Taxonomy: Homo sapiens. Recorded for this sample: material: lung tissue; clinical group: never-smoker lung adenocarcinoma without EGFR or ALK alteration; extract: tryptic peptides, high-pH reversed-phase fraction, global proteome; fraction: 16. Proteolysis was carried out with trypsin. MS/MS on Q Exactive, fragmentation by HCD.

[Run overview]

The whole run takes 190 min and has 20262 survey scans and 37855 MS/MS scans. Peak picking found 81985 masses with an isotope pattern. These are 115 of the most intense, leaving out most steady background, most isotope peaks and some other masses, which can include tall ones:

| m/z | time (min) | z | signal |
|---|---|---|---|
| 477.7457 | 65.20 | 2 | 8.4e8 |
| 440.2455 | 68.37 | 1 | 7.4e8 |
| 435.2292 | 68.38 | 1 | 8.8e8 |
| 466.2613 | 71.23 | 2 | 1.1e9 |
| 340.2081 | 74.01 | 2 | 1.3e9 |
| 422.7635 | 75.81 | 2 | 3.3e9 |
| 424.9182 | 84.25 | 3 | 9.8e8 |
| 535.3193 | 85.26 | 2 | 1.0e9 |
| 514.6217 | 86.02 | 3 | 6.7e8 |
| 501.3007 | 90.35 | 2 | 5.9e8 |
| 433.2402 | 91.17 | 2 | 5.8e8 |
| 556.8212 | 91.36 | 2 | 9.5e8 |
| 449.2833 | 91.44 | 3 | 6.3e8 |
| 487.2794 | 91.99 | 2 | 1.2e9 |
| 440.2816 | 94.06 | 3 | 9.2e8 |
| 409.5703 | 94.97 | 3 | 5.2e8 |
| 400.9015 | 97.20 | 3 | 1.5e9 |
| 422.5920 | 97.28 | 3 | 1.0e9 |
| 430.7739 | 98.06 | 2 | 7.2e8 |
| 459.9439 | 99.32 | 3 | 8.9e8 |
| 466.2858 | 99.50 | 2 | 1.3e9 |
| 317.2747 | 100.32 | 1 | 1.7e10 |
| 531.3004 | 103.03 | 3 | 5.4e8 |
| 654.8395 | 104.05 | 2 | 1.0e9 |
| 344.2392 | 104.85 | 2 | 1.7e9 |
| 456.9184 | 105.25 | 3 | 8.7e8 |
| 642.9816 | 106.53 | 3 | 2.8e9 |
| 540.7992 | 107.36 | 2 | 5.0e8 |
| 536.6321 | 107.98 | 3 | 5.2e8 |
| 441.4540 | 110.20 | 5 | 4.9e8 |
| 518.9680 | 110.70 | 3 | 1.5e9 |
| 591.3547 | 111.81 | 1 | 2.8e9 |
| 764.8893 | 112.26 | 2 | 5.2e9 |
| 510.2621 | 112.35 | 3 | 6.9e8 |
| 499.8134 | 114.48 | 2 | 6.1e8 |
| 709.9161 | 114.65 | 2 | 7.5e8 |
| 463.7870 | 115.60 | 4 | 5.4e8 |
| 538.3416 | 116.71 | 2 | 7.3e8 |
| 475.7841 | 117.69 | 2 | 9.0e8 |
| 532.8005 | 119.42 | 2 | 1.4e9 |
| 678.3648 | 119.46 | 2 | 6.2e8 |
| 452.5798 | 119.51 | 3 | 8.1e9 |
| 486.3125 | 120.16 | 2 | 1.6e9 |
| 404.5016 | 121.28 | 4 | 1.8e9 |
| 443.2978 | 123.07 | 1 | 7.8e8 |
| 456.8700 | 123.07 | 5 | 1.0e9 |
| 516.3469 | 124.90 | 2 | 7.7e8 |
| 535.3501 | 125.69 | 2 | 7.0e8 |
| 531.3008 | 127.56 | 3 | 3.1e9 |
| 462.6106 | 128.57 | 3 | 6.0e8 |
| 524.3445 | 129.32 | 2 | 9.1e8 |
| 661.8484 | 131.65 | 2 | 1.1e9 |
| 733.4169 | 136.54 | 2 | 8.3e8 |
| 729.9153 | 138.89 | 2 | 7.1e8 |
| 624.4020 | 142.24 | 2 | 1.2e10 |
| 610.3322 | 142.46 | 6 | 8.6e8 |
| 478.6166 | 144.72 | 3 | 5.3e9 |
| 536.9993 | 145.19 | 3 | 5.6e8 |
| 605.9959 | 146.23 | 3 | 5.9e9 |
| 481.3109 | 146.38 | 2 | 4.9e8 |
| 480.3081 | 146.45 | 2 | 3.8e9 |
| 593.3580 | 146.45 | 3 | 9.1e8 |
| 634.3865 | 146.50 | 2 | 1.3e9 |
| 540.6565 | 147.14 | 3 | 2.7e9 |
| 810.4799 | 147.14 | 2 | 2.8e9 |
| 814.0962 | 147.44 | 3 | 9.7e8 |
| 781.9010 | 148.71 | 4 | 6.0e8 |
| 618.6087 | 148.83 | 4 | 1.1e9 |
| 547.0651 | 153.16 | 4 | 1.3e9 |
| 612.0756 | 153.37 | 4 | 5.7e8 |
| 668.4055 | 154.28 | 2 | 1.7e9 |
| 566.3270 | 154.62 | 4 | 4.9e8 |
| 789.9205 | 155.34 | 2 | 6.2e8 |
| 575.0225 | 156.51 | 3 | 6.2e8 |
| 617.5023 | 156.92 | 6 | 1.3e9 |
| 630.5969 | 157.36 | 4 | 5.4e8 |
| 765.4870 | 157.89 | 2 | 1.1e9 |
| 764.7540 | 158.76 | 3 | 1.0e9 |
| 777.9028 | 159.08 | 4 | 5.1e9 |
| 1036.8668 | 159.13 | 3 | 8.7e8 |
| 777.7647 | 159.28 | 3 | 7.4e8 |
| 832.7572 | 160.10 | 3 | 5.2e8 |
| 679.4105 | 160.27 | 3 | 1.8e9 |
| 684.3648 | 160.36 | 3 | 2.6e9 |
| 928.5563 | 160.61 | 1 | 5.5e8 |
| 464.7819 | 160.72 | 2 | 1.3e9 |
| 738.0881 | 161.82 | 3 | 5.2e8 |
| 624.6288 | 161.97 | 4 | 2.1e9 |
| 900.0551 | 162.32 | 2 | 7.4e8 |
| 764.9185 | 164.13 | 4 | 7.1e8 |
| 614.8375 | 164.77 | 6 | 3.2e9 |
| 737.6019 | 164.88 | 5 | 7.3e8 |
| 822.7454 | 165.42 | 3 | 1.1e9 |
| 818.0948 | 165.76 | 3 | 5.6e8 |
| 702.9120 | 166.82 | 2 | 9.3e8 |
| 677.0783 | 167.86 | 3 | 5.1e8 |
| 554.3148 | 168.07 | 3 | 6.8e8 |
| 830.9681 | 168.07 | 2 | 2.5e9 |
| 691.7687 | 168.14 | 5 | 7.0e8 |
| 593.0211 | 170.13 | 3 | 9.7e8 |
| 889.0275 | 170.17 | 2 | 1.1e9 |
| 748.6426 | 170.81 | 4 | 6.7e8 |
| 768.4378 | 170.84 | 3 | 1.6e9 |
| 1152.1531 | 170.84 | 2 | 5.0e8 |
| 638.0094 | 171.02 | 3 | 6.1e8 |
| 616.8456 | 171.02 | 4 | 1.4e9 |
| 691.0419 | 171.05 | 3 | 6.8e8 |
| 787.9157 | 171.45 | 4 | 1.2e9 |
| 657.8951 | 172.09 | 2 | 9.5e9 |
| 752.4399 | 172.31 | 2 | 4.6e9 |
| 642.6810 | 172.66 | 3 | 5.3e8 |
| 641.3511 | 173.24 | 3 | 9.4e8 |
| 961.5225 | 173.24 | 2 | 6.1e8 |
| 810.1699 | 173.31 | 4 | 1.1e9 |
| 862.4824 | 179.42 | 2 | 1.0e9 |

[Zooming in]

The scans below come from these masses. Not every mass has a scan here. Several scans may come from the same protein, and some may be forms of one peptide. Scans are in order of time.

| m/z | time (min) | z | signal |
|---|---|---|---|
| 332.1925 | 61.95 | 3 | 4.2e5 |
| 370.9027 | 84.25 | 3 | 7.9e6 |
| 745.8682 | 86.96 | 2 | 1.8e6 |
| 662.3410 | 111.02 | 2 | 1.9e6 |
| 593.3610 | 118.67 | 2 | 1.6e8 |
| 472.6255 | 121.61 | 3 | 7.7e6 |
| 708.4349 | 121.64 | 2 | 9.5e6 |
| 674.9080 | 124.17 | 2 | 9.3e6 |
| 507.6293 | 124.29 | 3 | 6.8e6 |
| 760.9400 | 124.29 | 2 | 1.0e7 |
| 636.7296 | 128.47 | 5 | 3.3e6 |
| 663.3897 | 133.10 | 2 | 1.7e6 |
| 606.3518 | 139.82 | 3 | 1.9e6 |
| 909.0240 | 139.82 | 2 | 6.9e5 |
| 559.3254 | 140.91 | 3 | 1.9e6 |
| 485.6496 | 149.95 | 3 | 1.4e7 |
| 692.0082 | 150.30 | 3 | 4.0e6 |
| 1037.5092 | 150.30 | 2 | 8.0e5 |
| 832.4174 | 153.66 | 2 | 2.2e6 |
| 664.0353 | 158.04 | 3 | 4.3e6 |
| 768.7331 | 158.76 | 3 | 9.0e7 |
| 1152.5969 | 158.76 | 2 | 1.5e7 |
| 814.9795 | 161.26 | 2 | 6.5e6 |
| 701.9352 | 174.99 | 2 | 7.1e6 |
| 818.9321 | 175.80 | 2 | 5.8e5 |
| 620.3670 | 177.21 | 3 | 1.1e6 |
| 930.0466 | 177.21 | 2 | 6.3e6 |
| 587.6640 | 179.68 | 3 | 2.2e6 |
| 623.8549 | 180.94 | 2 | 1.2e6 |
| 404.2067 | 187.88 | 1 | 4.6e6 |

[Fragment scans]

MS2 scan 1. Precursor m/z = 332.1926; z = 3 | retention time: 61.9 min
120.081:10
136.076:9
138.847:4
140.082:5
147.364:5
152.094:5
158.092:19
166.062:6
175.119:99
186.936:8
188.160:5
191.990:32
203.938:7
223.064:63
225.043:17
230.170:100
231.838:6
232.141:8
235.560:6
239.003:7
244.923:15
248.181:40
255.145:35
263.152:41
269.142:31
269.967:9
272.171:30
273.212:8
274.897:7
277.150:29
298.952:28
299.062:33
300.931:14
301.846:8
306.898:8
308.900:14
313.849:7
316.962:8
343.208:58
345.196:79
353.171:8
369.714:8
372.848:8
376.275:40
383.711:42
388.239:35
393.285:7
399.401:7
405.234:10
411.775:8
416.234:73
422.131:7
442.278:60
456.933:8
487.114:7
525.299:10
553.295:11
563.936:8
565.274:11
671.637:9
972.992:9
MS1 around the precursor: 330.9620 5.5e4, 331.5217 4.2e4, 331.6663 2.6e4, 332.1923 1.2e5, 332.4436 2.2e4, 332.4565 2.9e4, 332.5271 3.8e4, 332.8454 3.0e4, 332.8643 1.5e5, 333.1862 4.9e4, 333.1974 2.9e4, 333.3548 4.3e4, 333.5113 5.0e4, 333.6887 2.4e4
Annotated peaks: y1 +R at 175.119, y2 +P at 272.171, y3 +A at 343.208, y4 +V at 442.278, b1 +(+229.16)-D at 345.196, b2 +A at 416.234, b3 +H at 553.295, b3^2 at 277.150, y1-NH3 at 158.092, y2-NH3 at 255.145, a2 at 388.239, a3 at 525.299, whole tag at 230.170
Proposed peptides:
  (+229.16)-DAHVAPR 99%

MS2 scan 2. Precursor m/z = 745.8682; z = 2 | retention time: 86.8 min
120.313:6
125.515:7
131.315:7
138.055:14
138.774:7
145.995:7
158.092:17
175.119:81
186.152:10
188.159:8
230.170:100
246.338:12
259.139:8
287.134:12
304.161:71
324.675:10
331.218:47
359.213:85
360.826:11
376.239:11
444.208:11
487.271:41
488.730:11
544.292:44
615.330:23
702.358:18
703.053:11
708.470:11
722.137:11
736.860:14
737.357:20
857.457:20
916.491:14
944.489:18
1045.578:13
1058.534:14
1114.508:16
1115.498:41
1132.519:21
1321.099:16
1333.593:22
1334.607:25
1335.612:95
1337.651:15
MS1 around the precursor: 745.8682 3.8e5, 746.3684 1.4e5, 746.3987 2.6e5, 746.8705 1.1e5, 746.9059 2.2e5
Annotated peaks: y1 +R at 175.119, y2 +E at 304.161, y10 at 1132.519, b1 +(+229.16)-E at 359.213, b2 +Q at 487.271, b3 +G at 544.292, b4 +A at 615.330, b6 +EL at 857.457, b7 +S at 944.489, b8 +N at 1058.534, y1-NH3 at 158.092, y2-NH3 at 287.134, y10-H2O at 1114.508, y10-NH3 at 1115.498, a1 at 331.218, a7 at 916.491, prec-H2O^2 at 736.860, prec-NH3^2 at 737.357, internal ELSN at 444.208, whole tag at 230.170
Proposed peptides:
  (+229.16)-EQGAELSNEER 99%

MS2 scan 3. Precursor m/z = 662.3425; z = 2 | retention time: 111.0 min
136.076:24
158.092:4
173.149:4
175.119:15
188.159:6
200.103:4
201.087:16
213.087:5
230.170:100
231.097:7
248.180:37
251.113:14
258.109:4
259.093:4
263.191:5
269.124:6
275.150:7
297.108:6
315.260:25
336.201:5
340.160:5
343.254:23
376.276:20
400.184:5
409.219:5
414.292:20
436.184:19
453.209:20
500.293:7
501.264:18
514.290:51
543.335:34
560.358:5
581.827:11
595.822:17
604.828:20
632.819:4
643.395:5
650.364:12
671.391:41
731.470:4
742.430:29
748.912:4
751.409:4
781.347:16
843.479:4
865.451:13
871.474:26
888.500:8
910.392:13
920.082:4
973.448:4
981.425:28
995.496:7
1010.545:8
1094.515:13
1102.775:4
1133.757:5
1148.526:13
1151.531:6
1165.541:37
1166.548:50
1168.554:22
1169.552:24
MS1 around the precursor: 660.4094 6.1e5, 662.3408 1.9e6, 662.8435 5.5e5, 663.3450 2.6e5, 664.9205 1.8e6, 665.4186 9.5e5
Annotated peaks: y2 +YD at 297.108, y3 +R at 453.209, y6 +QAE at 781.347, y7 +E at 910.392, y8 +A at 981.425, b1 +(+229.16)-L at 343.254, b2 +A at 414.292, b3 +E at 543.335, b4 +Q at 671.391, b5 +A at 742.430, b6 +E at 871.474, b7^2 +R at 514.290, b8^2 +Y at 595.822, y3-NH3 at 436.184, b7-NH3 at 1010.545, a1 at 315.260, a4 at 643.395, a6 at 843.479, internal QA at 200.103, internal AE at 201.087, internal EQ at 258.109, internal AEQA at 400.184, Imm-Y at 136.076, whole tag at 230.170
Proposed peptides:
  (+229.16)-LAEQAERYD 99%

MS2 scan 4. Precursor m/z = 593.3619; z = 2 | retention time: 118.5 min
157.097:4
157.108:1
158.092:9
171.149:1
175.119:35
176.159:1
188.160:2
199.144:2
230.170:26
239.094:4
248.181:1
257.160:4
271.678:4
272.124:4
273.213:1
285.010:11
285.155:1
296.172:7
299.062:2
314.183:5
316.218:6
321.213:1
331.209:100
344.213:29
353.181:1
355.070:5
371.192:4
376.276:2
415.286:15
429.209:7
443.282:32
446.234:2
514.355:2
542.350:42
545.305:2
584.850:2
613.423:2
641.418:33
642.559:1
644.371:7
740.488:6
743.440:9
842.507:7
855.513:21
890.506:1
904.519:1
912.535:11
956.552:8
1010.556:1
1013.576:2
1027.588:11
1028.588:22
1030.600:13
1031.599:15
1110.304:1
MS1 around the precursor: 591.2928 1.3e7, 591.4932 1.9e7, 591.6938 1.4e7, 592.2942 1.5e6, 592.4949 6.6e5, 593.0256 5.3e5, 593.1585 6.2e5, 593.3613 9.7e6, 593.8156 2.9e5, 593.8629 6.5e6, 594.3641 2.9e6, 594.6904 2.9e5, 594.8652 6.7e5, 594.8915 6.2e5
Annotated peaks: y1 +R at 175.119, y3 +GV at 331.209, y4 +D at 446.234, y5 +V at 545.305, y6 +V at 644.371, y7 +V at 743.440, y8 +V at 842.507, b1 +(+229.16)-N at 344.213, b2 +V at 443.282, b3 +V at 542.350, b4 +V at 641.418, b5 +V at 740.488, b6 +D at 855.513, b7 +G at 912.535, y1-H2O at 157.108, y1-NH3 at 158.092, y2-NH3 at 257.160, y3-NH3 at 314.183, y4-NH3 at 429.209, a1 at 316.218, a2 at 415.286, a3 at 514.355, a4 at 613.423, prec-NH3^2 at 584.850, internal GV at 157.097, internal VV-CO at 171.149, internal VV at 199.144, internal VDG at 272.124, internal VVDG at 371.192, whole tag at 230.170
Proposed peptides:
  (+229.16)-NVVVVDGVR 99%

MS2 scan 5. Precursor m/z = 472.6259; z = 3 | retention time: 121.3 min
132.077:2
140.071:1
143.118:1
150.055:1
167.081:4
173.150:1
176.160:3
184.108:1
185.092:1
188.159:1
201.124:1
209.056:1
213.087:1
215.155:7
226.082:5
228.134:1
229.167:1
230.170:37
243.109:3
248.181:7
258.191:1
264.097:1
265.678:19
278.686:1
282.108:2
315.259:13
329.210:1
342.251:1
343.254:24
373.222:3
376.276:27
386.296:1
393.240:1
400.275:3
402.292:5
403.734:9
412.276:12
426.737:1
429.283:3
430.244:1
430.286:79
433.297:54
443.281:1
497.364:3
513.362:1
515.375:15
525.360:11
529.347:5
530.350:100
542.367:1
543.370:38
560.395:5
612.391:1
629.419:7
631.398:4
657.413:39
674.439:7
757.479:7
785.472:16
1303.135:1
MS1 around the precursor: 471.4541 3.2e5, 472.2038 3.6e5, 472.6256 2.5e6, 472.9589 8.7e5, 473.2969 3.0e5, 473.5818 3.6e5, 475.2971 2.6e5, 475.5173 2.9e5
Annotated peaks: y1 +K(+229.16) at 376.276, y2 +G at 433.297, y3 +P at 530.350, y3^2 at 265.678, y4 +T at 631.398, b1 +(+229.16)-I at 343.254, b2 +S at 430.286, b3 +I at 543.370, b4 +N at 657.413, b5 +Q at 785.472, b2-H2O at 412.276, b3-H2O at 525.360, a1 at 315.259, a2 at 402.292, a3 at 515.375, a4 at 629.419, a5 at 757.479, internal SI at 201.124, internal IN at 228.134, internal NQ at 243.109, whole tag at 230.170
Proposed peptides:
  (+229.16)-ISINQTPGK(+229.16) 99%

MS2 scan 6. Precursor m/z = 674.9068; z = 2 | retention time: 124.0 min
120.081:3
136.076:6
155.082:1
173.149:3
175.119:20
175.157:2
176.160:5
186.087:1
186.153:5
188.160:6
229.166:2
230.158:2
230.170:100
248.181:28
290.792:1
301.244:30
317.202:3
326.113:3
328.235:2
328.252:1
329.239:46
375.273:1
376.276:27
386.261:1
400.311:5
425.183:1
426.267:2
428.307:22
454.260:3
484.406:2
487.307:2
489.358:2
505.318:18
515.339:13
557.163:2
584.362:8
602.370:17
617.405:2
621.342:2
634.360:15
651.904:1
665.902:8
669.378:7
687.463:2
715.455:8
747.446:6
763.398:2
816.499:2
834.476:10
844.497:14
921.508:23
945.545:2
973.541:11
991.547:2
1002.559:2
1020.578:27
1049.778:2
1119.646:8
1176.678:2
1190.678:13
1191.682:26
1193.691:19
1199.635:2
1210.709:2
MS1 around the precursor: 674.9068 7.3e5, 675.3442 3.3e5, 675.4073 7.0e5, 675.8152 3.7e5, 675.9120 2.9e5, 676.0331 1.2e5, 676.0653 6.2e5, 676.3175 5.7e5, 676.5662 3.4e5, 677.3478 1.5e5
Annotated peaks: y1 +K(+229.16) at 376.276, y2 +Q(+0.98) at 505.318, y3 +E at 634.360, y4 +I at 747.446, y5 +S at 834.476, y6 +S at 921.508, y7 +V at 1020.578, b1 +(+229.16)-V at 329.239, b2 +V at 428.307, b3 +S at 515.339, b4 +S at 602.370, b5 +I at 715.455, b6 +E at 844.497, b7 +Q(+0.98) at 973.541, y2-H2O at 487.307, y7-H2O at 1002.559, b4-H2O at 584.362, a1 at 301.244, a2 at 400.311, a5 at 687.463, a6 at 816.499, a7 at 945.545, prec-H2O^2 at 665.902, whole tag at 230.170
Proposed peptides:
  (+229.16)-VVSSIEQ(+0.98)K(+229.16) 99%

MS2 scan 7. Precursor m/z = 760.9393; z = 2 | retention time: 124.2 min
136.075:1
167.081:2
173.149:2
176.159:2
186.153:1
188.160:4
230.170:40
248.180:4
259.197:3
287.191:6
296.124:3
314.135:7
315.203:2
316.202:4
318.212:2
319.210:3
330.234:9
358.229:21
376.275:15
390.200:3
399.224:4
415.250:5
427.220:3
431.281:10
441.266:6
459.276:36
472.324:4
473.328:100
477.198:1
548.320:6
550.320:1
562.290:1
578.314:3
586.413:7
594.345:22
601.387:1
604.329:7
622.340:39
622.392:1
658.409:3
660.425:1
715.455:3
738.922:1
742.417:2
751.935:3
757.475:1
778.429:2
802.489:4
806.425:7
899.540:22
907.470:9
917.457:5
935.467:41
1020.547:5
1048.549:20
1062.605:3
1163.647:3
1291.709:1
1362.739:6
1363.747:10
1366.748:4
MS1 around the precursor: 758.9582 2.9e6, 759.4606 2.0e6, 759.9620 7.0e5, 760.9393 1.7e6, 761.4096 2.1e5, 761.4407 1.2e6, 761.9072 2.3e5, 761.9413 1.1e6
Annotated peaks: y1 +K(+229.16) at 376.275, y2 +P at 473.328, y3 +I at 586.413, y4 +E at 715.455, y5 +S at 802.489, y6 +P at 899.540, y7 +Y at 1062.605, y8 +T at 1163.647, b1 +(+229.16)-G at 287.191, b2 +A at 358.229, b3 +T at 459.276, b4 +Y at 622.340, b6 +PS at 806.425, b7 +E at 935.467, b8 +I at 1048.549, b3-H2O at 441.266, b4-H2O at 604.329, b7-H2O at 917.457, a1 at 259.197, a2 at 330.234, a3 at 431.281, a4 at 594.345, a6 at 778.429, a7 at 907.470, prec-H2O^2 at 751.935, internal PSE-H2O at 296.124, internal PSE at 314.135, internal PSEI at 427.220, internal YPSE at 477.198, Imm-Y at 136.075, whole tag at 230.170
Proposed peptides:
  (+229.16)-GATYPSEIPK(+229.16) 99%

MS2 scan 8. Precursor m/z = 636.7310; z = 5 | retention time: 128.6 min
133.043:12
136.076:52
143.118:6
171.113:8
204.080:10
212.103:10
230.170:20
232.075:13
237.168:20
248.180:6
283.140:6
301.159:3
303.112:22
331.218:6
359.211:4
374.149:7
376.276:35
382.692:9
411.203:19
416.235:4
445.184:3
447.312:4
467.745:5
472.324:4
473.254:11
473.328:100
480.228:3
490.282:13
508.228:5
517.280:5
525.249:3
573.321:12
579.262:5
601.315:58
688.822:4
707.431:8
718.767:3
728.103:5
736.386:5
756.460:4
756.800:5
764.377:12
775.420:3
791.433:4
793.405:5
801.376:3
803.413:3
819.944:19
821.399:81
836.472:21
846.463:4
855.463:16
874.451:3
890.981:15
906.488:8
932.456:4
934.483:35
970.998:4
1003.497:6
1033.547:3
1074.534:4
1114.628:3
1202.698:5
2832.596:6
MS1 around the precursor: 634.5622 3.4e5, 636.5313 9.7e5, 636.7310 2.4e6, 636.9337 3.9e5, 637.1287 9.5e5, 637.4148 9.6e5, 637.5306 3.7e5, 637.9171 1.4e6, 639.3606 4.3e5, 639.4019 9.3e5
Annotated peaks: y1 +K(+229.16) at 376.276, y2 +P at 473.328, y2^2 at 237.168, y4 +AY at 707.431, y5 +E at 836.472, b1 +(+229.16)-E at 359.211, b2 +G at 416.235, b3 +G at 473.254, b4 +Q at 601.315, b5 +Y at 764.377, b6 +G at 821.399, b7 +L at 934.483, b8 +V at 1033.547, y9-CH4SO at 1202.698, a1 at 331.218, a4 at 573.321, a5 at 736.386, a6 at 793.405, a7 at 906.488, internal GL-CO at 143.118, internal GL at 171.113, internal AC(+57.02)-CO at 204.080, internal AC(+57.02) at 232.075, internal AAC(+57.02) at 303.112, internal AAC(+57.02)A at 374.149, Imm-C(cam) at 133.043, Imm-Y at 136.076, whole tag at 230.170
Proposed peptides:
  (+229.16)-EGGQYGLVAAC(+57.02)AAGGQGHAM(+15.99)IVEAYPK(+229.16) 90%

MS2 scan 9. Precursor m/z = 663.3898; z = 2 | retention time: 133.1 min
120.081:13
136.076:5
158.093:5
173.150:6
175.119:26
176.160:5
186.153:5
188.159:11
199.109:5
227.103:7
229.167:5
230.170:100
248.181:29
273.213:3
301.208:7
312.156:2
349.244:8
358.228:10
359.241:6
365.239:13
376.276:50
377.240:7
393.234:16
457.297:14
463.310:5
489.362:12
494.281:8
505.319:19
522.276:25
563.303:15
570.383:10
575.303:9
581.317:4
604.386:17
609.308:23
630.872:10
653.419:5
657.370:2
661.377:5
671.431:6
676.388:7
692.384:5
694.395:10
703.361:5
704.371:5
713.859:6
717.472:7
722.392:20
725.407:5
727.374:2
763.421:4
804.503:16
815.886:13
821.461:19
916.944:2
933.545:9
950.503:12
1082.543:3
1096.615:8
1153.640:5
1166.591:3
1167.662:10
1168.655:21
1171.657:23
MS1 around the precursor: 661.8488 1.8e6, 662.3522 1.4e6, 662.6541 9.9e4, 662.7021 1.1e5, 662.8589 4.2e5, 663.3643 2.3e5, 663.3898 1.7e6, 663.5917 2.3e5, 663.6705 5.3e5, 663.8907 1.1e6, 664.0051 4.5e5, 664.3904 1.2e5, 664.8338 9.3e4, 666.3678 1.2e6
Annotated peaks: y1 +K(+229.16) at 376.276, y2 +E at 505.319, y3 +V at 604.386, y4 +L at 717.472, y4^2 at 359.241, y5 +S at 804.503, y6 +E at 933.545, b1 +(+229.16)-Y at 393.234, b2 +E at 522.276, b3 +S at 609.308, b4 +L at 722.392, b5 +V at 821.461, b6 +E at 950.503, a1 at 365.239, a2 at 494.281, a3 at 581.317, a4 at 694.395, Imm-Y at 136.076, whole tag at 230.170
Proposed peptides:
  (+229.16)-YESLVEK(+229.16) 99%

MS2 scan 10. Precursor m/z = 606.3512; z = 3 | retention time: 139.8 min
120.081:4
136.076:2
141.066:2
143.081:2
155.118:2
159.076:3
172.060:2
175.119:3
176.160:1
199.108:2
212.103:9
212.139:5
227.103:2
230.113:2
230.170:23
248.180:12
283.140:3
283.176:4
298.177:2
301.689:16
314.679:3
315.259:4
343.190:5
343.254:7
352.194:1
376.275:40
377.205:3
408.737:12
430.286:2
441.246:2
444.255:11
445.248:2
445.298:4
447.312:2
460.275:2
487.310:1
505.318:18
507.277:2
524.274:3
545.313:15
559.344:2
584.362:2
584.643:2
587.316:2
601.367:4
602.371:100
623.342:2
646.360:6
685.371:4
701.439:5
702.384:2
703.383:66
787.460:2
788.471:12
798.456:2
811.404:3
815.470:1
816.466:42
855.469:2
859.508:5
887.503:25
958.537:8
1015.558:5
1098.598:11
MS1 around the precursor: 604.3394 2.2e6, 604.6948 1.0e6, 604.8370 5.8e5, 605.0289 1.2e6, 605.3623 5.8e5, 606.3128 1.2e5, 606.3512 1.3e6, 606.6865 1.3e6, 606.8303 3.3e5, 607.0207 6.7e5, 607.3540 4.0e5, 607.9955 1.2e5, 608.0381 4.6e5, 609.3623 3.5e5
Annotated peaks: y1 +K(+229.16) at 376.275, y2 +E at 505.318, y3 +P at 602.371, y3^2 at 301.689, y4 +V at 701.439, y6 +GT at 859.508, b1 +(+229.16)-I at 343.254, b2 +S at 430.286, b3 +D at 545.313, b4 +T at 646.360, b5 +G at 703.383, b6 +L at 816.466, b7 +A at 887.503, b8 +A at 958.537, b9 +G at 1015.558, y2-H2O at 487.310, y3-H2O at 584.362, b5-H2O at 685.371, b6-H2O at 798.456, b10-H2O at 1098.598, a1 at 315.259, a6 at 788.471, internal TG-H2O at 141.066, internal AA at 143.081, internal TG at 159.076, internal PE-CO at 199.108, internal AGT-H2O at 212.103, internal PE at 227.103, internal AGT at 230.113, internal TVP at 298.177, whole tag at 230.170
Proposed peptides:
  (+229.16)-ISDTGLAAGTVPEK(+229.16) 99%

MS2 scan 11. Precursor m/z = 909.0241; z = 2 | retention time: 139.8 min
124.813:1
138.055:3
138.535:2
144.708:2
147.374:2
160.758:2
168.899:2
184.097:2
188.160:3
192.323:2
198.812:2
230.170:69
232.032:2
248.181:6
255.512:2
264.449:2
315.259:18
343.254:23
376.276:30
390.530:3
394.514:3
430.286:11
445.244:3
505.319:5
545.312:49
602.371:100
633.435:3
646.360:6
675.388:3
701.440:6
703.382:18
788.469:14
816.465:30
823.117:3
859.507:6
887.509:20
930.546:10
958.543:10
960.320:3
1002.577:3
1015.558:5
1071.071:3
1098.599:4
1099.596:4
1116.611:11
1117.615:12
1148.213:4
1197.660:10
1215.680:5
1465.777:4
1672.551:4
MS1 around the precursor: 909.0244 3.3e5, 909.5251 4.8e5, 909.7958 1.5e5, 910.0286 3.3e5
Same neutral mass as scan 10, at another charge and at about the same time. Shared peaks include scan 10's b7, b8, b9, y1, y2, y3, y4 and y6.
Annotated peaks: y1 +K(+229.16) at 376.276, y2 +E at 505.319, y3 +P at 602.371, y4 +V at 701.440, y6 +GT at 859.507, y7 +A at 930.546, b1 +(+229.16)-I at 343.254, b2 +S at 430.286, b3 +D at 545.312, b4 +T at 646.360, b5 +G at 703.382, b6 +L at 816.465, b7 +A at 887.509, b8 +A at 958.543, b9 +G at 1015.558, b10 +T at 1116.611, b11 +V at 1215.680, b10-H2O at 1098.599, b11-H2O at 1197.660, a1 at 315.259, a5 at 675.388, a6 at 788.469, whole tag at 230.170, b10-H2O+i at 1099.596, b10+i at 1117.615
Proposed peptides:
  (+229.16)-ISDTGLAAGTVPEK(+229.16) 99%

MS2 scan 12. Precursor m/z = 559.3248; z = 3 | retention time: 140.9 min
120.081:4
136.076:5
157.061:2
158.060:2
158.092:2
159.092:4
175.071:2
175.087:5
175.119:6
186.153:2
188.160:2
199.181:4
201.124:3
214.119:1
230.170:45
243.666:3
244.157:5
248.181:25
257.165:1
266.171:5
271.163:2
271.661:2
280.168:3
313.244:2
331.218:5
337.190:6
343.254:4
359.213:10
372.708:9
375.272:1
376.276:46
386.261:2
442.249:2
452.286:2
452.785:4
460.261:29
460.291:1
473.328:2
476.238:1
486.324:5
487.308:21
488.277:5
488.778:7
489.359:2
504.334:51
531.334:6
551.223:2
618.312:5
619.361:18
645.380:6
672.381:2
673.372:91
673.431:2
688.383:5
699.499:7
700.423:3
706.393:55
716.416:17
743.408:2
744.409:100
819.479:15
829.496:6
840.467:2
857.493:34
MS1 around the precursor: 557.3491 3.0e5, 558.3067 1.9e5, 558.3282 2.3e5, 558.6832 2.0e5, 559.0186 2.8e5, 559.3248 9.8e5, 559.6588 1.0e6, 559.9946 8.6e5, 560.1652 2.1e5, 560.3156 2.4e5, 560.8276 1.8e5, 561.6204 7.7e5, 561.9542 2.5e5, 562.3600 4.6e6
Annotated peaks: y1 +K(+229.16) at 376.276, y2 +Q at 504.334, y3 +D at 619.361, y4 +S at 706.393, y5 +I at 819.479, b1 +(+229.16)-E at 359.213, b2 +T at 460.261, b4 +VN at 673.372, b5 +A at 744.409, b6 +L at 857.493, y2-H2O at 486.324, y2-NH3 at 487.308, y2-NH3^2 at 244.157, y4-H2O at 688.383, b2-H2O at 442.249, b6-NH3 at 840.467, a1 at 331.218, a3 at 531.334, a4 at 645.380, a5 at 716.416, a6 at 829.496, internal TV at 201.124, internal VN at 214.119, whole tag at 230.170
Proposed peptides:
  (+229.16)-ETVNALISDQK(+229.16) 99%

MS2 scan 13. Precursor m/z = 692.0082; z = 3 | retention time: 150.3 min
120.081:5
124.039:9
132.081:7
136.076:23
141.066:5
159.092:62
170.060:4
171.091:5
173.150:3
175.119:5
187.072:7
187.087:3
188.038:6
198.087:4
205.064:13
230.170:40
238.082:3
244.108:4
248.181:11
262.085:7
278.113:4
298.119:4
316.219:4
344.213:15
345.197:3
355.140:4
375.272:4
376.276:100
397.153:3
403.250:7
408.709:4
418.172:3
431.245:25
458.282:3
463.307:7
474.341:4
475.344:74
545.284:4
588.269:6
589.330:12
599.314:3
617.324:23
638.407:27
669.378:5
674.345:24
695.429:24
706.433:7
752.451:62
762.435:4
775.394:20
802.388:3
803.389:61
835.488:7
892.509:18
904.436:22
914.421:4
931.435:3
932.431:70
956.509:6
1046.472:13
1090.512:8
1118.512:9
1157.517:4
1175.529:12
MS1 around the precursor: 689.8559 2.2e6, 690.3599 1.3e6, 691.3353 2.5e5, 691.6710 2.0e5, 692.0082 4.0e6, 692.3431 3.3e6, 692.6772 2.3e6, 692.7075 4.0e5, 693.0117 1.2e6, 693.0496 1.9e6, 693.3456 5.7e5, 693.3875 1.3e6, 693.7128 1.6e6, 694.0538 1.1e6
Annotated peaks: y1 +K(+229.16) at 376.276, y2 +V at 475.344, y3 +Y at 638.407, y4 +G at 695.429, y5 +G at 752.451, y7 +GM(+15.99) at 956.509, b1 +(+229.16)-N at 344.213, b2 +S at 431.245, b3 +W at 617.324, b4 +G at 674.345, b5 +E at 803.389, b6 +E at 932.431, b7 +W at 1118.512, b8 +G at 1175.529, y6-CH4SO at 835.488, y7-CH4SO at 892.509, b3-H2O at 599.314, b6-H2O at 914.421, b8-H2O at 1157.517, a1 at 316.219, a2 at 403.250, a3 at 589.330, a5 at 775.394, a6 at 904.436, a7 at 1090.512, internal GE at 187.072, internal GM(+15.99) at 205.064, internal WG at 244.108, internal GM(+15.99)G at 262.085, internal GGY at 278.113, Imm-Y at 136.076, Imm-W at 159.092, whole tag at 230.170
Proposed peptides:
  (+229.16)-NSWGEEWGM(+15.99)GGYVK(+229.16) 99%

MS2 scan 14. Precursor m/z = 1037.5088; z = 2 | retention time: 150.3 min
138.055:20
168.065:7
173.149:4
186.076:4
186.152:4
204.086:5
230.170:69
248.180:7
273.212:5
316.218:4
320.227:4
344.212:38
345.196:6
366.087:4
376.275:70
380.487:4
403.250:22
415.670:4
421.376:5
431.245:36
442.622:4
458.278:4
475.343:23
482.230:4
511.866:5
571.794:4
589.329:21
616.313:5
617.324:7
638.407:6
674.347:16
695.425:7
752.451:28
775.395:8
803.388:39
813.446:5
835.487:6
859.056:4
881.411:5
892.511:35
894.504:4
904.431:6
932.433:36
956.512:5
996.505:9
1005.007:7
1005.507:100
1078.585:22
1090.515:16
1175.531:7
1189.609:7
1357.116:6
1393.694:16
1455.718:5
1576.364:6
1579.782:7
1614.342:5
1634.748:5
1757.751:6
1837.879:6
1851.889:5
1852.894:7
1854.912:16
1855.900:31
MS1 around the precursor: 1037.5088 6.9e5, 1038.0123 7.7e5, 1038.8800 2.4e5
The same neutral mass as scan 13, in a different charge state and at about the same time. Recurring here: scan 13's b6, b8, y1, y2, y3, y4, y5 and y7.
Annotated peaks: y1 +K(+229.16) at 376.275, y2 +V at 475.343, y3 +Y at 638.407, y4 +G at 695.425, y5 +G at 752.451, y7 +GM(+15.99) at 956.512, y8^2 +W at 571.794, b1 +(+229.16)-N at 344.212, b2 +S at 431.245, b3 +W at 617.324, b4 +G at 674.347, b5 +E at 803.388, b6 +E at 932.433, b8 +WG at 1175.531, y6-CH4SO at 835.487, y7-CH4SO at 892.511, y8-CH4SO at 1078.585, y11-CH4SO at 1393.694, y12-CH4SO at 1579.782, b13-CH4SO at 1634.748, a1 at 316.218, a2 at 403.250, a3 at 589.329, a5 at 775.395, a6 at 904.431, prec-CH4SO^2 at 1005.507, whole tag at 230.170
Proposed peptides:
  (+229.16)-NSWGEEWGM(+15.99)GGYVK(+229.16) 99%

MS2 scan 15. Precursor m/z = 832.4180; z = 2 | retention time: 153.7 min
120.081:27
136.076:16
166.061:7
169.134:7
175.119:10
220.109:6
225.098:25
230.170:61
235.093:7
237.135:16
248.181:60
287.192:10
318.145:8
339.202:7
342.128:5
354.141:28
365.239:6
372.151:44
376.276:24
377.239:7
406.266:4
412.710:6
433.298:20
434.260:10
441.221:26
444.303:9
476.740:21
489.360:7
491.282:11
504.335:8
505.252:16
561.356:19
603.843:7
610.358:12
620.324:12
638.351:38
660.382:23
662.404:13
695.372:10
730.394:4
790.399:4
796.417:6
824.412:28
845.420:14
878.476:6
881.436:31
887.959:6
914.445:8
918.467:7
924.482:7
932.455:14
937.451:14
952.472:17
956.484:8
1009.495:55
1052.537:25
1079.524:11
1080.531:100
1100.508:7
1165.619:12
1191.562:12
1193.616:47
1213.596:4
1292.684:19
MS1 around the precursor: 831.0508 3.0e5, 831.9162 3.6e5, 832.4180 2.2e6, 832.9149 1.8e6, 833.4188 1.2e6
Annotated peaks: y2 +SE at 235.093, y3 +H at 372.151, b1 +(+229.16)-G at 287.192, b2 +F at 434.260, b3 +G at 491.282, b4 +F at 638.351, b5 +G at 695.372, b6 +Q(+0.98) at 824.412, b7 +G at 881.436, b8 +A at 952.472, b9 +G at 1009.495, b10 +A at 1080.531, b11 +L at 1193.616, b12 +V at 1292.684, y3-H2O at 354.141, a2 at 406.266, a4 at 610.358, a6 at 796.417, a8 at 924.482, a10 at 1052.537, a11 at 1165.619, internal HS at 225.098, internal VH at 237.135, Imm-F at 120.081, whole tag at 230.170
Proposed peptides:
  (+229.16)-GFGFGQ(+0.98)GAGALVHSE 99%

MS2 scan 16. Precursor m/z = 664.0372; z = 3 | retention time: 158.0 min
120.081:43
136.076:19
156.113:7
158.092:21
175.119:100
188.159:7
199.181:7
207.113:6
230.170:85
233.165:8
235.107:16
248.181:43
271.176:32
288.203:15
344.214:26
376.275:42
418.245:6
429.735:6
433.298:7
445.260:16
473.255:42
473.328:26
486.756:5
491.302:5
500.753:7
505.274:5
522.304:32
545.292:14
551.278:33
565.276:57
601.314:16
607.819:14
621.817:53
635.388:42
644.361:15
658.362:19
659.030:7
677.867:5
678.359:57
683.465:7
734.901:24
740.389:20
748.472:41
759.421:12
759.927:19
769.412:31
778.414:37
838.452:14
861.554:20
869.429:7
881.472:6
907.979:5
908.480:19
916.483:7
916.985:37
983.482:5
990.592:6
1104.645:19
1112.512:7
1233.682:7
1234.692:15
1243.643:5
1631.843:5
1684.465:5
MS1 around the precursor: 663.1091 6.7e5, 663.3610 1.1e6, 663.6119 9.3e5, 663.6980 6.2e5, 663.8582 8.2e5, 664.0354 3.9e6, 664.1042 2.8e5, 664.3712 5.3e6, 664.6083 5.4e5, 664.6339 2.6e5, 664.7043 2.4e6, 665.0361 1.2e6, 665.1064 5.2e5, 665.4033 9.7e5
Annotated peaks: y1 +R at 175.119, y2 +L at 288.203, y4 +SF at 522.304, y5 +I at 635.388, y6 +I at 748.472, y7 +L at 861.554, y8 +E at 990.592, y9 +N at 1104.645, y10 +E at 1233.682, y12^2 +QR at 759.421, b1 +(+229.16)-N at 344.214, b2 +E at 473.255, b3 +Q at 601.314, b6^2 +REN at 500.753, b7^2 +E at 565.276, b8^2 +L at 621.817, b9^2 +I at 678.359, b10^2 +I at 734.901, b11^2 +S at 778.414, y1-NH3 at 158.092, y2-NH3 at 271.176, y3-NH3 at 418.245, y4-NH3 at 505.274, b4-NH3 at 740.389, b5-NH3 at 869.429, b6-NH3 at 983.482, b7-NH3 at 1112.512, b11-H2O^2 at 769.412, a2 at 445.260, prec-NH3^3 at 658.362, internal SF-CO at 207.113, internal SF at 235.107, Imm-F at 120.081, whole tag at 230.170, y12^2+i at 759.927
Proposed peptides:
  (+229.16)-NEQRENELIISFLR 99%

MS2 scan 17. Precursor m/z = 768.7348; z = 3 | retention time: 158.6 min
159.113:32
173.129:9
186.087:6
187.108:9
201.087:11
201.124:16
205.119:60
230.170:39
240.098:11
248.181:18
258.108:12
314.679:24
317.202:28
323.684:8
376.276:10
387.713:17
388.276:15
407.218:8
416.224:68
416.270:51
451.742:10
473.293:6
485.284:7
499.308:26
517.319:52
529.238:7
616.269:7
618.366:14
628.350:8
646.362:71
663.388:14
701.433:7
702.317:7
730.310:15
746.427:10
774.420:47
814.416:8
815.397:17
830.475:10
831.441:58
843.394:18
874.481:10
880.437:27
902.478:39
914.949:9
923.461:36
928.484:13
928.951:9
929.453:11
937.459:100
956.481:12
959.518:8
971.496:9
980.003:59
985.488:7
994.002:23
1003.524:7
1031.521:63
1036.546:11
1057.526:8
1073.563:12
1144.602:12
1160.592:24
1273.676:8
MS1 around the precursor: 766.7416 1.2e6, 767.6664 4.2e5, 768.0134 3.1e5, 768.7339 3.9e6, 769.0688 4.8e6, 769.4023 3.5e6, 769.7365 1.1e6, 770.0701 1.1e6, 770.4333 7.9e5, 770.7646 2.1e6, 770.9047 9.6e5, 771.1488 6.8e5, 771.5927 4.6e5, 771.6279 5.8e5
Annotated peaks: y2 +SV at 205.119, y6 at 701.433, y7 +E at 830.475, y8 +E at 959.518, y9 +N at 1073.563, y10 +S at 1160.592, y11 +L at 1273.676, b1 +(+229.16)-S at 317.202, b2 +V at 416.270, b3 +T at 517.319, b4 +E at 646.362, b5 +Q at 774.420, b6 +G at 831.441, b7 +A at 902.478, b8 +E at 1031.521, b9 +L at 1144.602, b14^2 at 880.437, b15^2 +N at 937.459, b16^2 +L at 994.002, y2-H2O at 187.108, b3-H2O at 499.308, b4-H2O at 628.350, b6-NH3 at 814.416, b15-NH3^2 at 928.951, b16-NH3^2 at 985.488, a2 at 388.276, a4 at 618.366, a5 at 746.427, a7 at 874.481, a8 at 1003.524, internal VT-CO at 173.129, internal QG at 186.087, internal AE at 201.087, internal VT at 201.124, internal EQ-H2O at 240.098, internal EQ at 258.108, internal NEER at 529.238, whole tag at 230.170, b15-NH3^2+i at 929.453
Proposed peptides:
  (+229.16)-SVTEQGAELSNEERNLLSV 99%

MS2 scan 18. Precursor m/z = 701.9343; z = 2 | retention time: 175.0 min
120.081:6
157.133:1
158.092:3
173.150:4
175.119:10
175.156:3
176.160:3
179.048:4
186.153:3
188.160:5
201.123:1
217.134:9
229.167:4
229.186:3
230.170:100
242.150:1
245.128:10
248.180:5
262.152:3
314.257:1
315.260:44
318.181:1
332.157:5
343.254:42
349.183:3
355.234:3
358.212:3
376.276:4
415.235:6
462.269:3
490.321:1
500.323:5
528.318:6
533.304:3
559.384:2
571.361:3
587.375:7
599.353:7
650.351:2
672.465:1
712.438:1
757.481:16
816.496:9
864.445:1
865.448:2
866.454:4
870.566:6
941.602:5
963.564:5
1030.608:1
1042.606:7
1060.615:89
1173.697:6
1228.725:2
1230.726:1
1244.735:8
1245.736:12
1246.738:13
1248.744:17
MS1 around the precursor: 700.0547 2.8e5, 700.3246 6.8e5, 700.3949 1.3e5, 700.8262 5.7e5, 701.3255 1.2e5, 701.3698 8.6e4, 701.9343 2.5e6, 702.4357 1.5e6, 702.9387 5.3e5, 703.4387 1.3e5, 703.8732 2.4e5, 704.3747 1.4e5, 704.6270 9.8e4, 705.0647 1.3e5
Annotated peaks: y1 +R at 175.119, y2 +S at 262.152, y3 +S at 349.183, y4 +L at 462.269, y5 +A at 533.304, y8 +LGL at 816.496, y9 +F at 963.564, y10 +P at 1060.615, b1 +(+229.16)-L at 343.254, b3 +PF at 587.375, b5 +LG at 757.481, b6 +L at 870.566, b7 +A at 941.602, y1-NH3 at 158.092, y3-NH3 at 332.157, y10-H2O at 1042.606, a1 at 315.260, a3 at 559.384, internal LS at 201.123, internal PF-CO at 217.134, internal GLA at 242.150, internal PF at 245.128, internal FLG at 318.181, internal LGLA at 355.234, internal PFL at 358.212, internal PFLG at 415.235, internal PFLGL at 528.318, internal PFLGLA at 599.353, Imm-F at 120.081, whole tag at 230.170
Proposed peptides:
  (+229.16)-LPFLGLALSSR 99%

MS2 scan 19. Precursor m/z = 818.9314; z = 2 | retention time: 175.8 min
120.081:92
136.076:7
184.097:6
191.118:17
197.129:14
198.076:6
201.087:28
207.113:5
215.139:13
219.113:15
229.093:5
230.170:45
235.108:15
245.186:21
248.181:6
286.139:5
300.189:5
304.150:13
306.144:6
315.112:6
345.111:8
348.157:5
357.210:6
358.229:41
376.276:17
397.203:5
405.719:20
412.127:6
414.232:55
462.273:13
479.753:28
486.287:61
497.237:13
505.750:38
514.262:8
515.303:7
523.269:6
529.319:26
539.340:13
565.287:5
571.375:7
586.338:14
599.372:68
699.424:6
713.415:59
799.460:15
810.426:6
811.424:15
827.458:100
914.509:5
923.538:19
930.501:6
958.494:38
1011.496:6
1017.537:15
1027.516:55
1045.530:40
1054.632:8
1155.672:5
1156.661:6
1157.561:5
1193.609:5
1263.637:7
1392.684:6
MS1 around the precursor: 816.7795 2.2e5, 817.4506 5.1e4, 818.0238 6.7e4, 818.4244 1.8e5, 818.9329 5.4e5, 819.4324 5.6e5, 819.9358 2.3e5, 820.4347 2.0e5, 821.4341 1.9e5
Annotated peaks: y2 +II at 245.186, b1 +(+229.16)-Q at 358.229, b2 +Q at 486.287, b3 +L at 599.372, b4 +N at 713.415, b5 +N at 827.458, b6 +M at 958.494, b7 +S at 1045.530, b9 +FA at 1263.637, b10 +E at 1392.684, b7-H2O at 1027.516, a3 at 571.375, a5 at 799.460, a6 at 930.501, a7 at 1017.537, prec-NH3^2 at 810.426, internal FA-CO at 191.118, internal AE at 201.087, internal SF-CO at 207.113, internal FA at 219.113, internal NN at 229.093, internal SF at 235.108, internal SFA at 306.144, internal FAE at 348.157, Imm-F at 120.081, whole tag at 230.170
Proposed peptides:
  (+229.16)-QQLNNMSFAEII 99%

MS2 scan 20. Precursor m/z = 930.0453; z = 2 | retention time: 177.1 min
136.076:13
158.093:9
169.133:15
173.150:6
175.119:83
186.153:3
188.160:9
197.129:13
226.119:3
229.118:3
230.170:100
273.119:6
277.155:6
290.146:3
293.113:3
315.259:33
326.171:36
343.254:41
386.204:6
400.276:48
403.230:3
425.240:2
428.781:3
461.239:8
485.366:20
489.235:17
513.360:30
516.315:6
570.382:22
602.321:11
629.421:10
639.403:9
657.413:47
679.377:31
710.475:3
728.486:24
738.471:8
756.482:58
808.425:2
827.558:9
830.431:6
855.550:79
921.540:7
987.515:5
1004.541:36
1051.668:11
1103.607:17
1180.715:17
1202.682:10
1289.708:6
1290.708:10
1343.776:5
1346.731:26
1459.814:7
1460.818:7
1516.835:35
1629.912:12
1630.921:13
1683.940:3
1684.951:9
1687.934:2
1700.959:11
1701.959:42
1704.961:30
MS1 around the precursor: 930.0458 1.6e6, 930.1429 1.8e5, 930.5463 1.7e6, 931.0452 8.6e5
Annotated peaks: y1 +R at 175.119, y2 +D at 290.146, y3 +L at 403.230, y4 +L at 516.315, y5 +Y at 679.377, y6 +E at 808.425, y8 +PV at 1004.541, y9 +V at 1103.607, y10 +V at 1202.682, y11 +S at 1289.708, y12 +G at 1346.731, y13 +L at 1459.814, y14 +G at 1516.835, b1 +(+229.16)-L at 343.254, b2 +G at 400.276, b3 +L at 513.360, b4 +G at 570.382, b5 +S at 657.413, b6 +V at 756.482, b7 +V at 855.550, b9 +PV at 1051.668, b10 +E at 1180.715, b11 +Y at 1343.776, y1-NH3 at 158.093, y2-NH3 at 273.119, y3-NH3 at 386.204, y8-NH3 at 987.515, b5-H2O at 639.403, b6-H2O at 738.471, a1 at 315.259, a3 at 485.366, a5 at 629.421, a6 at 728.486, a7 at 827.558, prec-NH3^2 at 921.540, internal VP-CO at 169.133, internal VP at 197.129, internal VE at 229.118, internal YL at 277.155, internal EY at 293.113, internal PVE at 326.171, internal VPVE at 425.240, internal PVEY at 489.235, internal PVEYL at 602.321, Imm-Y at 136.076, whole tag at 230.170, y13+i at 1460.818
Proposed peptides:
  (+229.16)-LGLGSVVPVEYLLDR 99%

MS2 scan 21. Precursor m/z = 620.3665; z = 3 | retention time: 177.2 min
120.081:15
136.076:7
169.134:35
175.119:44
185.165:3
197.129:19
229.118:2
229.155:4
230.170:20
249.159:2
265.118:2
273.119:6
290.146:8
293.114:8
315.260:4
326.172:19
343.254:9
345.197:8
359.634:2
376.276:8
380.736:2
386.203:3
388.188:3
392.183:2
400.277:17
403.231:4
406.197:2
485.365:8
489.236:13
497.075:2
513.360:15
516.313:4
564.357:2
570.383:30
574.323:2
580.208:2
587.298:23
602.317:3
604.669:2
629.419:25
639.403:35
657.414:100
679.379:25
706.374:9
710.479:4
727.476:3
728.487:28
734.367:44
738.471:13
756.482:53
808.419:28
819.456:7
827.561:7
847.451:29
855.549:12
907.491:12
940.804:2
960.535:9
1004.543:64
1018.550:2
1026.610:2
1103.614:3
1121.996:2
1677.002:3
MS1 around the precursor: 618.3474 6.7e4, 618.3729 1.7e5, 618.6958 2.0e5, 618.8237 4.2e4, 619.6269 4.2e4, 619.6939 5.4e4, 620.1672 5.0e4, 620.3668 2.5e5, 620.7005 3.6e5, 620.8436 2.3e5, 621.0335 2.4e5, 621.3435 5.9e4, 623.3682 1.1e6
The same neutral mass as scan 20, at another charge and at about the same time. The peaks in common include that scan's y1, y2, y3, y4, y5, y6, y8 and y9.
Annotated peaks: y1 +R at 175.119, y2 +D at 290.146, y3 +L at 403.231, y4 +L at 516.313, y5 +Y at 679.379, y6 +E at 808.419, y7 +V at 907.491, y8 +P at 1004.543, y9 +V at 1103.614, b1 +(+229.16)-L at 343.254, b2 +G at 400.277, b3 +L at 513.360, b4 +G at 570.383, b5 +S at 657.414, b6 +V at 756.482, b7 +V at 855.549, y2-NH3 at 273.119, y3-NH3 at 386.203, b5-H2O at 639.403, b6-H2O at 738.471, a1 at 315.260, a3 at 485.365, a5 at 629.419, a6 at 728.487, a7 at 827.561, internal VP-CO at 169.134, internal VP at 197.129, internal VE at 229.118, internal EY-CO at 265.118, internal EY at 293.114, internal PVE at 326.172, internal EYL-H2O at 388.188, internal VEY at 392.183, internal EYL at 406.197, internal PVEY at 489.236, internal PVEYL at 602.317, Imm-Y at 136.076, whole tag at 230.170
Proposed peptides:
  (+229.16)-LGLGSVVPVEYLLDR 99%

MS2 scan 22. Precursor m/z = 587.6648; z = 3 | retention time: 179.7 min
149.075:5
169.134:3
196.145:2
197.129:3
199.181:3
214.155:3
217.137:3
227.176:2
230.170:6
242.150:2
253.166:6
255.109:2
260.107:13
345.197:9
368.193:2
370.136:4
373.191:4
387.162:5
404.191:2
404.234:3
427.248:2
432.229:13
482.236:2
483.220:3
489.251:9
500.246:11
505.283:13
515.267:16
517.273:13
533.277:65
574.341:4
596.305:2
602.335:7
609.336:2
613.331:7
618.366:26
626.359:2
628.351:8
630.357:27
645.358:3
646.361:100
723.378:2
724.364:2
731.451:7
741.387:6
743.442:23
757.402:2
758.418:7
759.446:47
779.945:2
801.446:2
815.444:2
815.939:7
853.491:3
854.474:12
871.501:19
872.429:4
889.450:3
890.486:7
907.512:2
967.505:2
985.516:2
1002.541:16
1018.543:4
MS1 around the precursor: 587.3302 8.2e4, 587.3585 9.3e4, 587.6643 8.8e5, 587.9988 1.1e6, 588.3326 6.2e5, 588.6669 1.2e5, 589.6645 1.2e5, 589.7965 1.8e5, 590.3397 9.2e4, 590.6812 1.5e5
Annotated peaks: y4 at 517.273, y5 +L at 630.357, y6 +L at 743.442, y7 +Q at 871.501, y8 +M at 1002.541, b1 +(+229.16)-D at 345.197, b2 +S at 432.229, b3 +T at 533.277, b4 +L at 646.361, b5 +I at 759.446, b6 +M at 890.486, b7 +Q at 1018.543, b11^2 at 758.418, b12^2 +N at 815.444, y4-NH3 at 500.246, y5-NH3 at 613.331, y7-H2O at 853.491, y7-NH3 at 854.474, y7-H2O^2 at 427.248, y8-NH3 at 985.516, b3-H2O at 515.267, b4-H2O at 628.351, a2 at 404.234, a3 at 505.283, a4 at 618.366, a5 at 731.451, internal LI-CO at 199.181, internal QL-CO at 214.155, internal LI at 227.176, internal QL at 242.150, internal MQ at 260.107, internal IMQ at 373.191, whole tag at 230.170
Proposed peptides:
  (+229.16)-DSTLIMQLLRDNL 99%

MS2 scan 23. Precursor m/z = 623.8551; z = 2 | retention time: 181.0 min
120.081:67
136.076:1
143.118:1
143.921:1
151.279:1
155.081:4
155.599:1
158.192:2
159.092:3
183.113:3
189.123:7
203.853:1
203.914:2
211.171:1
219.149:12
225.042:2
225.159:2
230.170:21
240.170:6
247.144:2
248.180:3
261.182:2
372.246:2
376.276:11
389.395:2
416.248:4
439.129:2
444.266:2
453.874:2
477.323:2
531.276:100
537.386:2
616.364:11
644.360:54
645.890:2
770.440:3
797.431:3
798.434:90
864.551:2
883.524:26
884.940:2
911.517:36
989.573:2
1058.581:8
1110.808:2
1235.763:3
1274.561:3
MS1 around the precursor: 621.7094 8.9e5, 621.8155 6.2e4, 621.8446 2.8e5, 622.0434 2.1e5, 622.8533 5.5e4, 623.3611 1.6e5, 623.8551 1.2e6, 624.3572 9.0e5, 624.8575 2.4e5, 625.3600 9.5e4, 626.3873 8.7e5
Annotated peaks: y2 +VA at 189.123, b1 +(+229.16)-W at 416.248, b2 +D at 531.276, b3 +I at 644.360, b5 +PG at 798.434, b6 +I at 911.517, b7 +F at 1058.581, a3 at 616.364, a5 at 770.440, a6 at 883.524, internal PG at 155.081, internal FV-CO at 219.149, internal FV at 247.144, Imm-F at 120.081, Imm-W at 159.092, whole tag at 230.170
Proposed peptides:
  (+229.16)-WDIPGIFVA 98%

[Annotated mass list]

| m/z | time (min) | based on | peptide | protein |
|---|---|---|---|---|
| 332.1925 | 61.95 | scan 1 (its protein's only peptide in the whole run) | (+229.16)-DAHVAPR | USP4 (rests on one peptide) |
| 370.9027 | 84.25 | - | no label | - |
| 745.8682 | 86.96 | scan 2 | (+229.16)-EQGAELSNEER | YWHAZ (or a close relative) |
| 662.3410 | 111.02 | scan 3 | (+229.16)-LAEQAERYD | YWHAZ (or a close relative) |
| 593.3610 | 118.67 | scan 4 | (+229.16)-NVVVVDGVR | HADHB |
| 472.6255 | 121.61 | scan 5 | (+229.16)-ISINQTPGK(+229.16) | LMO7 |
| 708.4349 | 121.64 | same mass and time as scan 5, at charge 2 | (+229.16)-ISINQTPGK(+229.16) | LMO7 |
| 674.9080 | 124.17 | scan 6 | (+229.16)-VVSSIEQ(+0.98)K(+229.16) | YWHAZ |
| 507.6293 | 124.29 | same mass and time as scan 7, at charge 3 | (+229.16)-GATYPSEIPK(+229.16) | LMO7 |
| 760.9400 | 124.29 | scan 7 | (+229.16)-GATYPSEIPK(+229.16) | LMO7 |
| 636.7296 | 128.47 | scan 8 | (+229.16)-EGGQYGLVAAC(+57.02)AAGGQGHAM(+15.99)IVEAYPK(+229.16) | HADHB |
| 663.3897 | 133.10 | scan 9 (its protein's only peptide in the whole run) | (+229.16)-YESLVEK(+229.16) | DCK (rests on one peptide) |
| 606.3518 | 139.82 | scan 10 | (+229.16)-ISDTGLAAGTVPEK(+229.16) | KDM3B |
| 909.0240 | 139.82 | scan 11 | (+229.16)-ISDTGLAAGTVPEK(+229.16) | KDM3B |
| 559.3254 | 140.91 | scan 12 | (+229.16)-ETVNALISDQK(+229.16) | KDM3B |
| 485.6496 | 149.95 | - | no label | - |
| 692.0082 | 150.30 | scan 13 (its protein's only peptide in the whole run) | (+229.16)-NSWGEEWGM(+15.99)GGYVK(+229.16) | CTSL (rests on one peptide) |
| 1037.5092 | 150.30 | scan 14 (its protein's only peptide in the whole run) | (+229.16)-NSWGEEWGM(+15.99)GGYVK(+229.16) | CTSL (rests on one peptide) |
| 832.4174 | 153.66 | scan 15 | (+229.16)-GFGFGQ(+0.98)GAGALVHSE | CSRP1 |
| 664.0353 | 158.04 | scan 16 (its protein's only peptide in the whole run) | (+229.16)-NEQRENELIISFLR | TBC1D1 (rests on one peptide) |
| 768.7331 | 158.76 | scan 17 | (+229.16)-SVTEQGAELSNEERNLLSV | YWHAZ |
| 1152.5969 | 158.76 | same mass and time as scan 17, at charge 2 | (+229.16)-SVTEQGAELSNEERNLLSV | YWHAZ |
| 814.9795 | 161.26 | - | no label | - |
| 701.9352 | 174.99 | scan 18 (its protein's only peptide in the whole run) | (+229.16)-LPFLGLALSSR | ERCC2 (rests on one peptide) |
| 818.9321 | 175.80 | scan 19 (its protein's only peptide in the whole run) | (+229.16)-QQLNNMSFAEII | STAT3 (rests on one peptide) |
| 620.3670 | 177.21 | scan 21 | (+229.16)-LGLGSVVPVEYLLDR | KDM3B |
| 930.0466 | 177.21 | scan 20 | (+229.16)-LGLGSVVPVEYLLDR | KDM3B |
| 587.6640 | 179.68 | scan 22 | (+229.16)-DSTLIMQLLRDNL | YWHAZ (or a close relative) |
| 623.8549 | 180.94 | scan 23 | (+229.16)-WDIPGIFVA | LMO7 |
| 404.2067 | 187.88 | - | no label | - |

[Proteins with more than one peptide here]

- Scans 2, 3, 6, 17 and 22: 5 peptides of 14-3-3 protein zeta/delta (YWHAZ, P63104). These scans cover residues 12-20, 28-46, 61-68 and 213-225 of its 245 residues. 3 of the peptides could also come from a close relative.
- Scans 4 and 8: 2 peptides of Trifunctional enzyme subunit beta, mitochondrial (HADHB, P55084). These scans cover residues 53-61 and 448-474 of its 474 residues.
- Scans 5, 7 and 23: 3 peptides of LIM domain only protein 7 (LMO7, Q8WWI1). These scans cover residues 835-844, 1043-1051 and 1061-1069 of its 1683 residues.
- Scans 10, 11, 12, 20 and 21: 3 peptides of Lysine-specific demethylase 3B (KDM3B, Q7LBC6). These scans cover residues 129-143, 176-186 and 436-449 of its 1761 residues.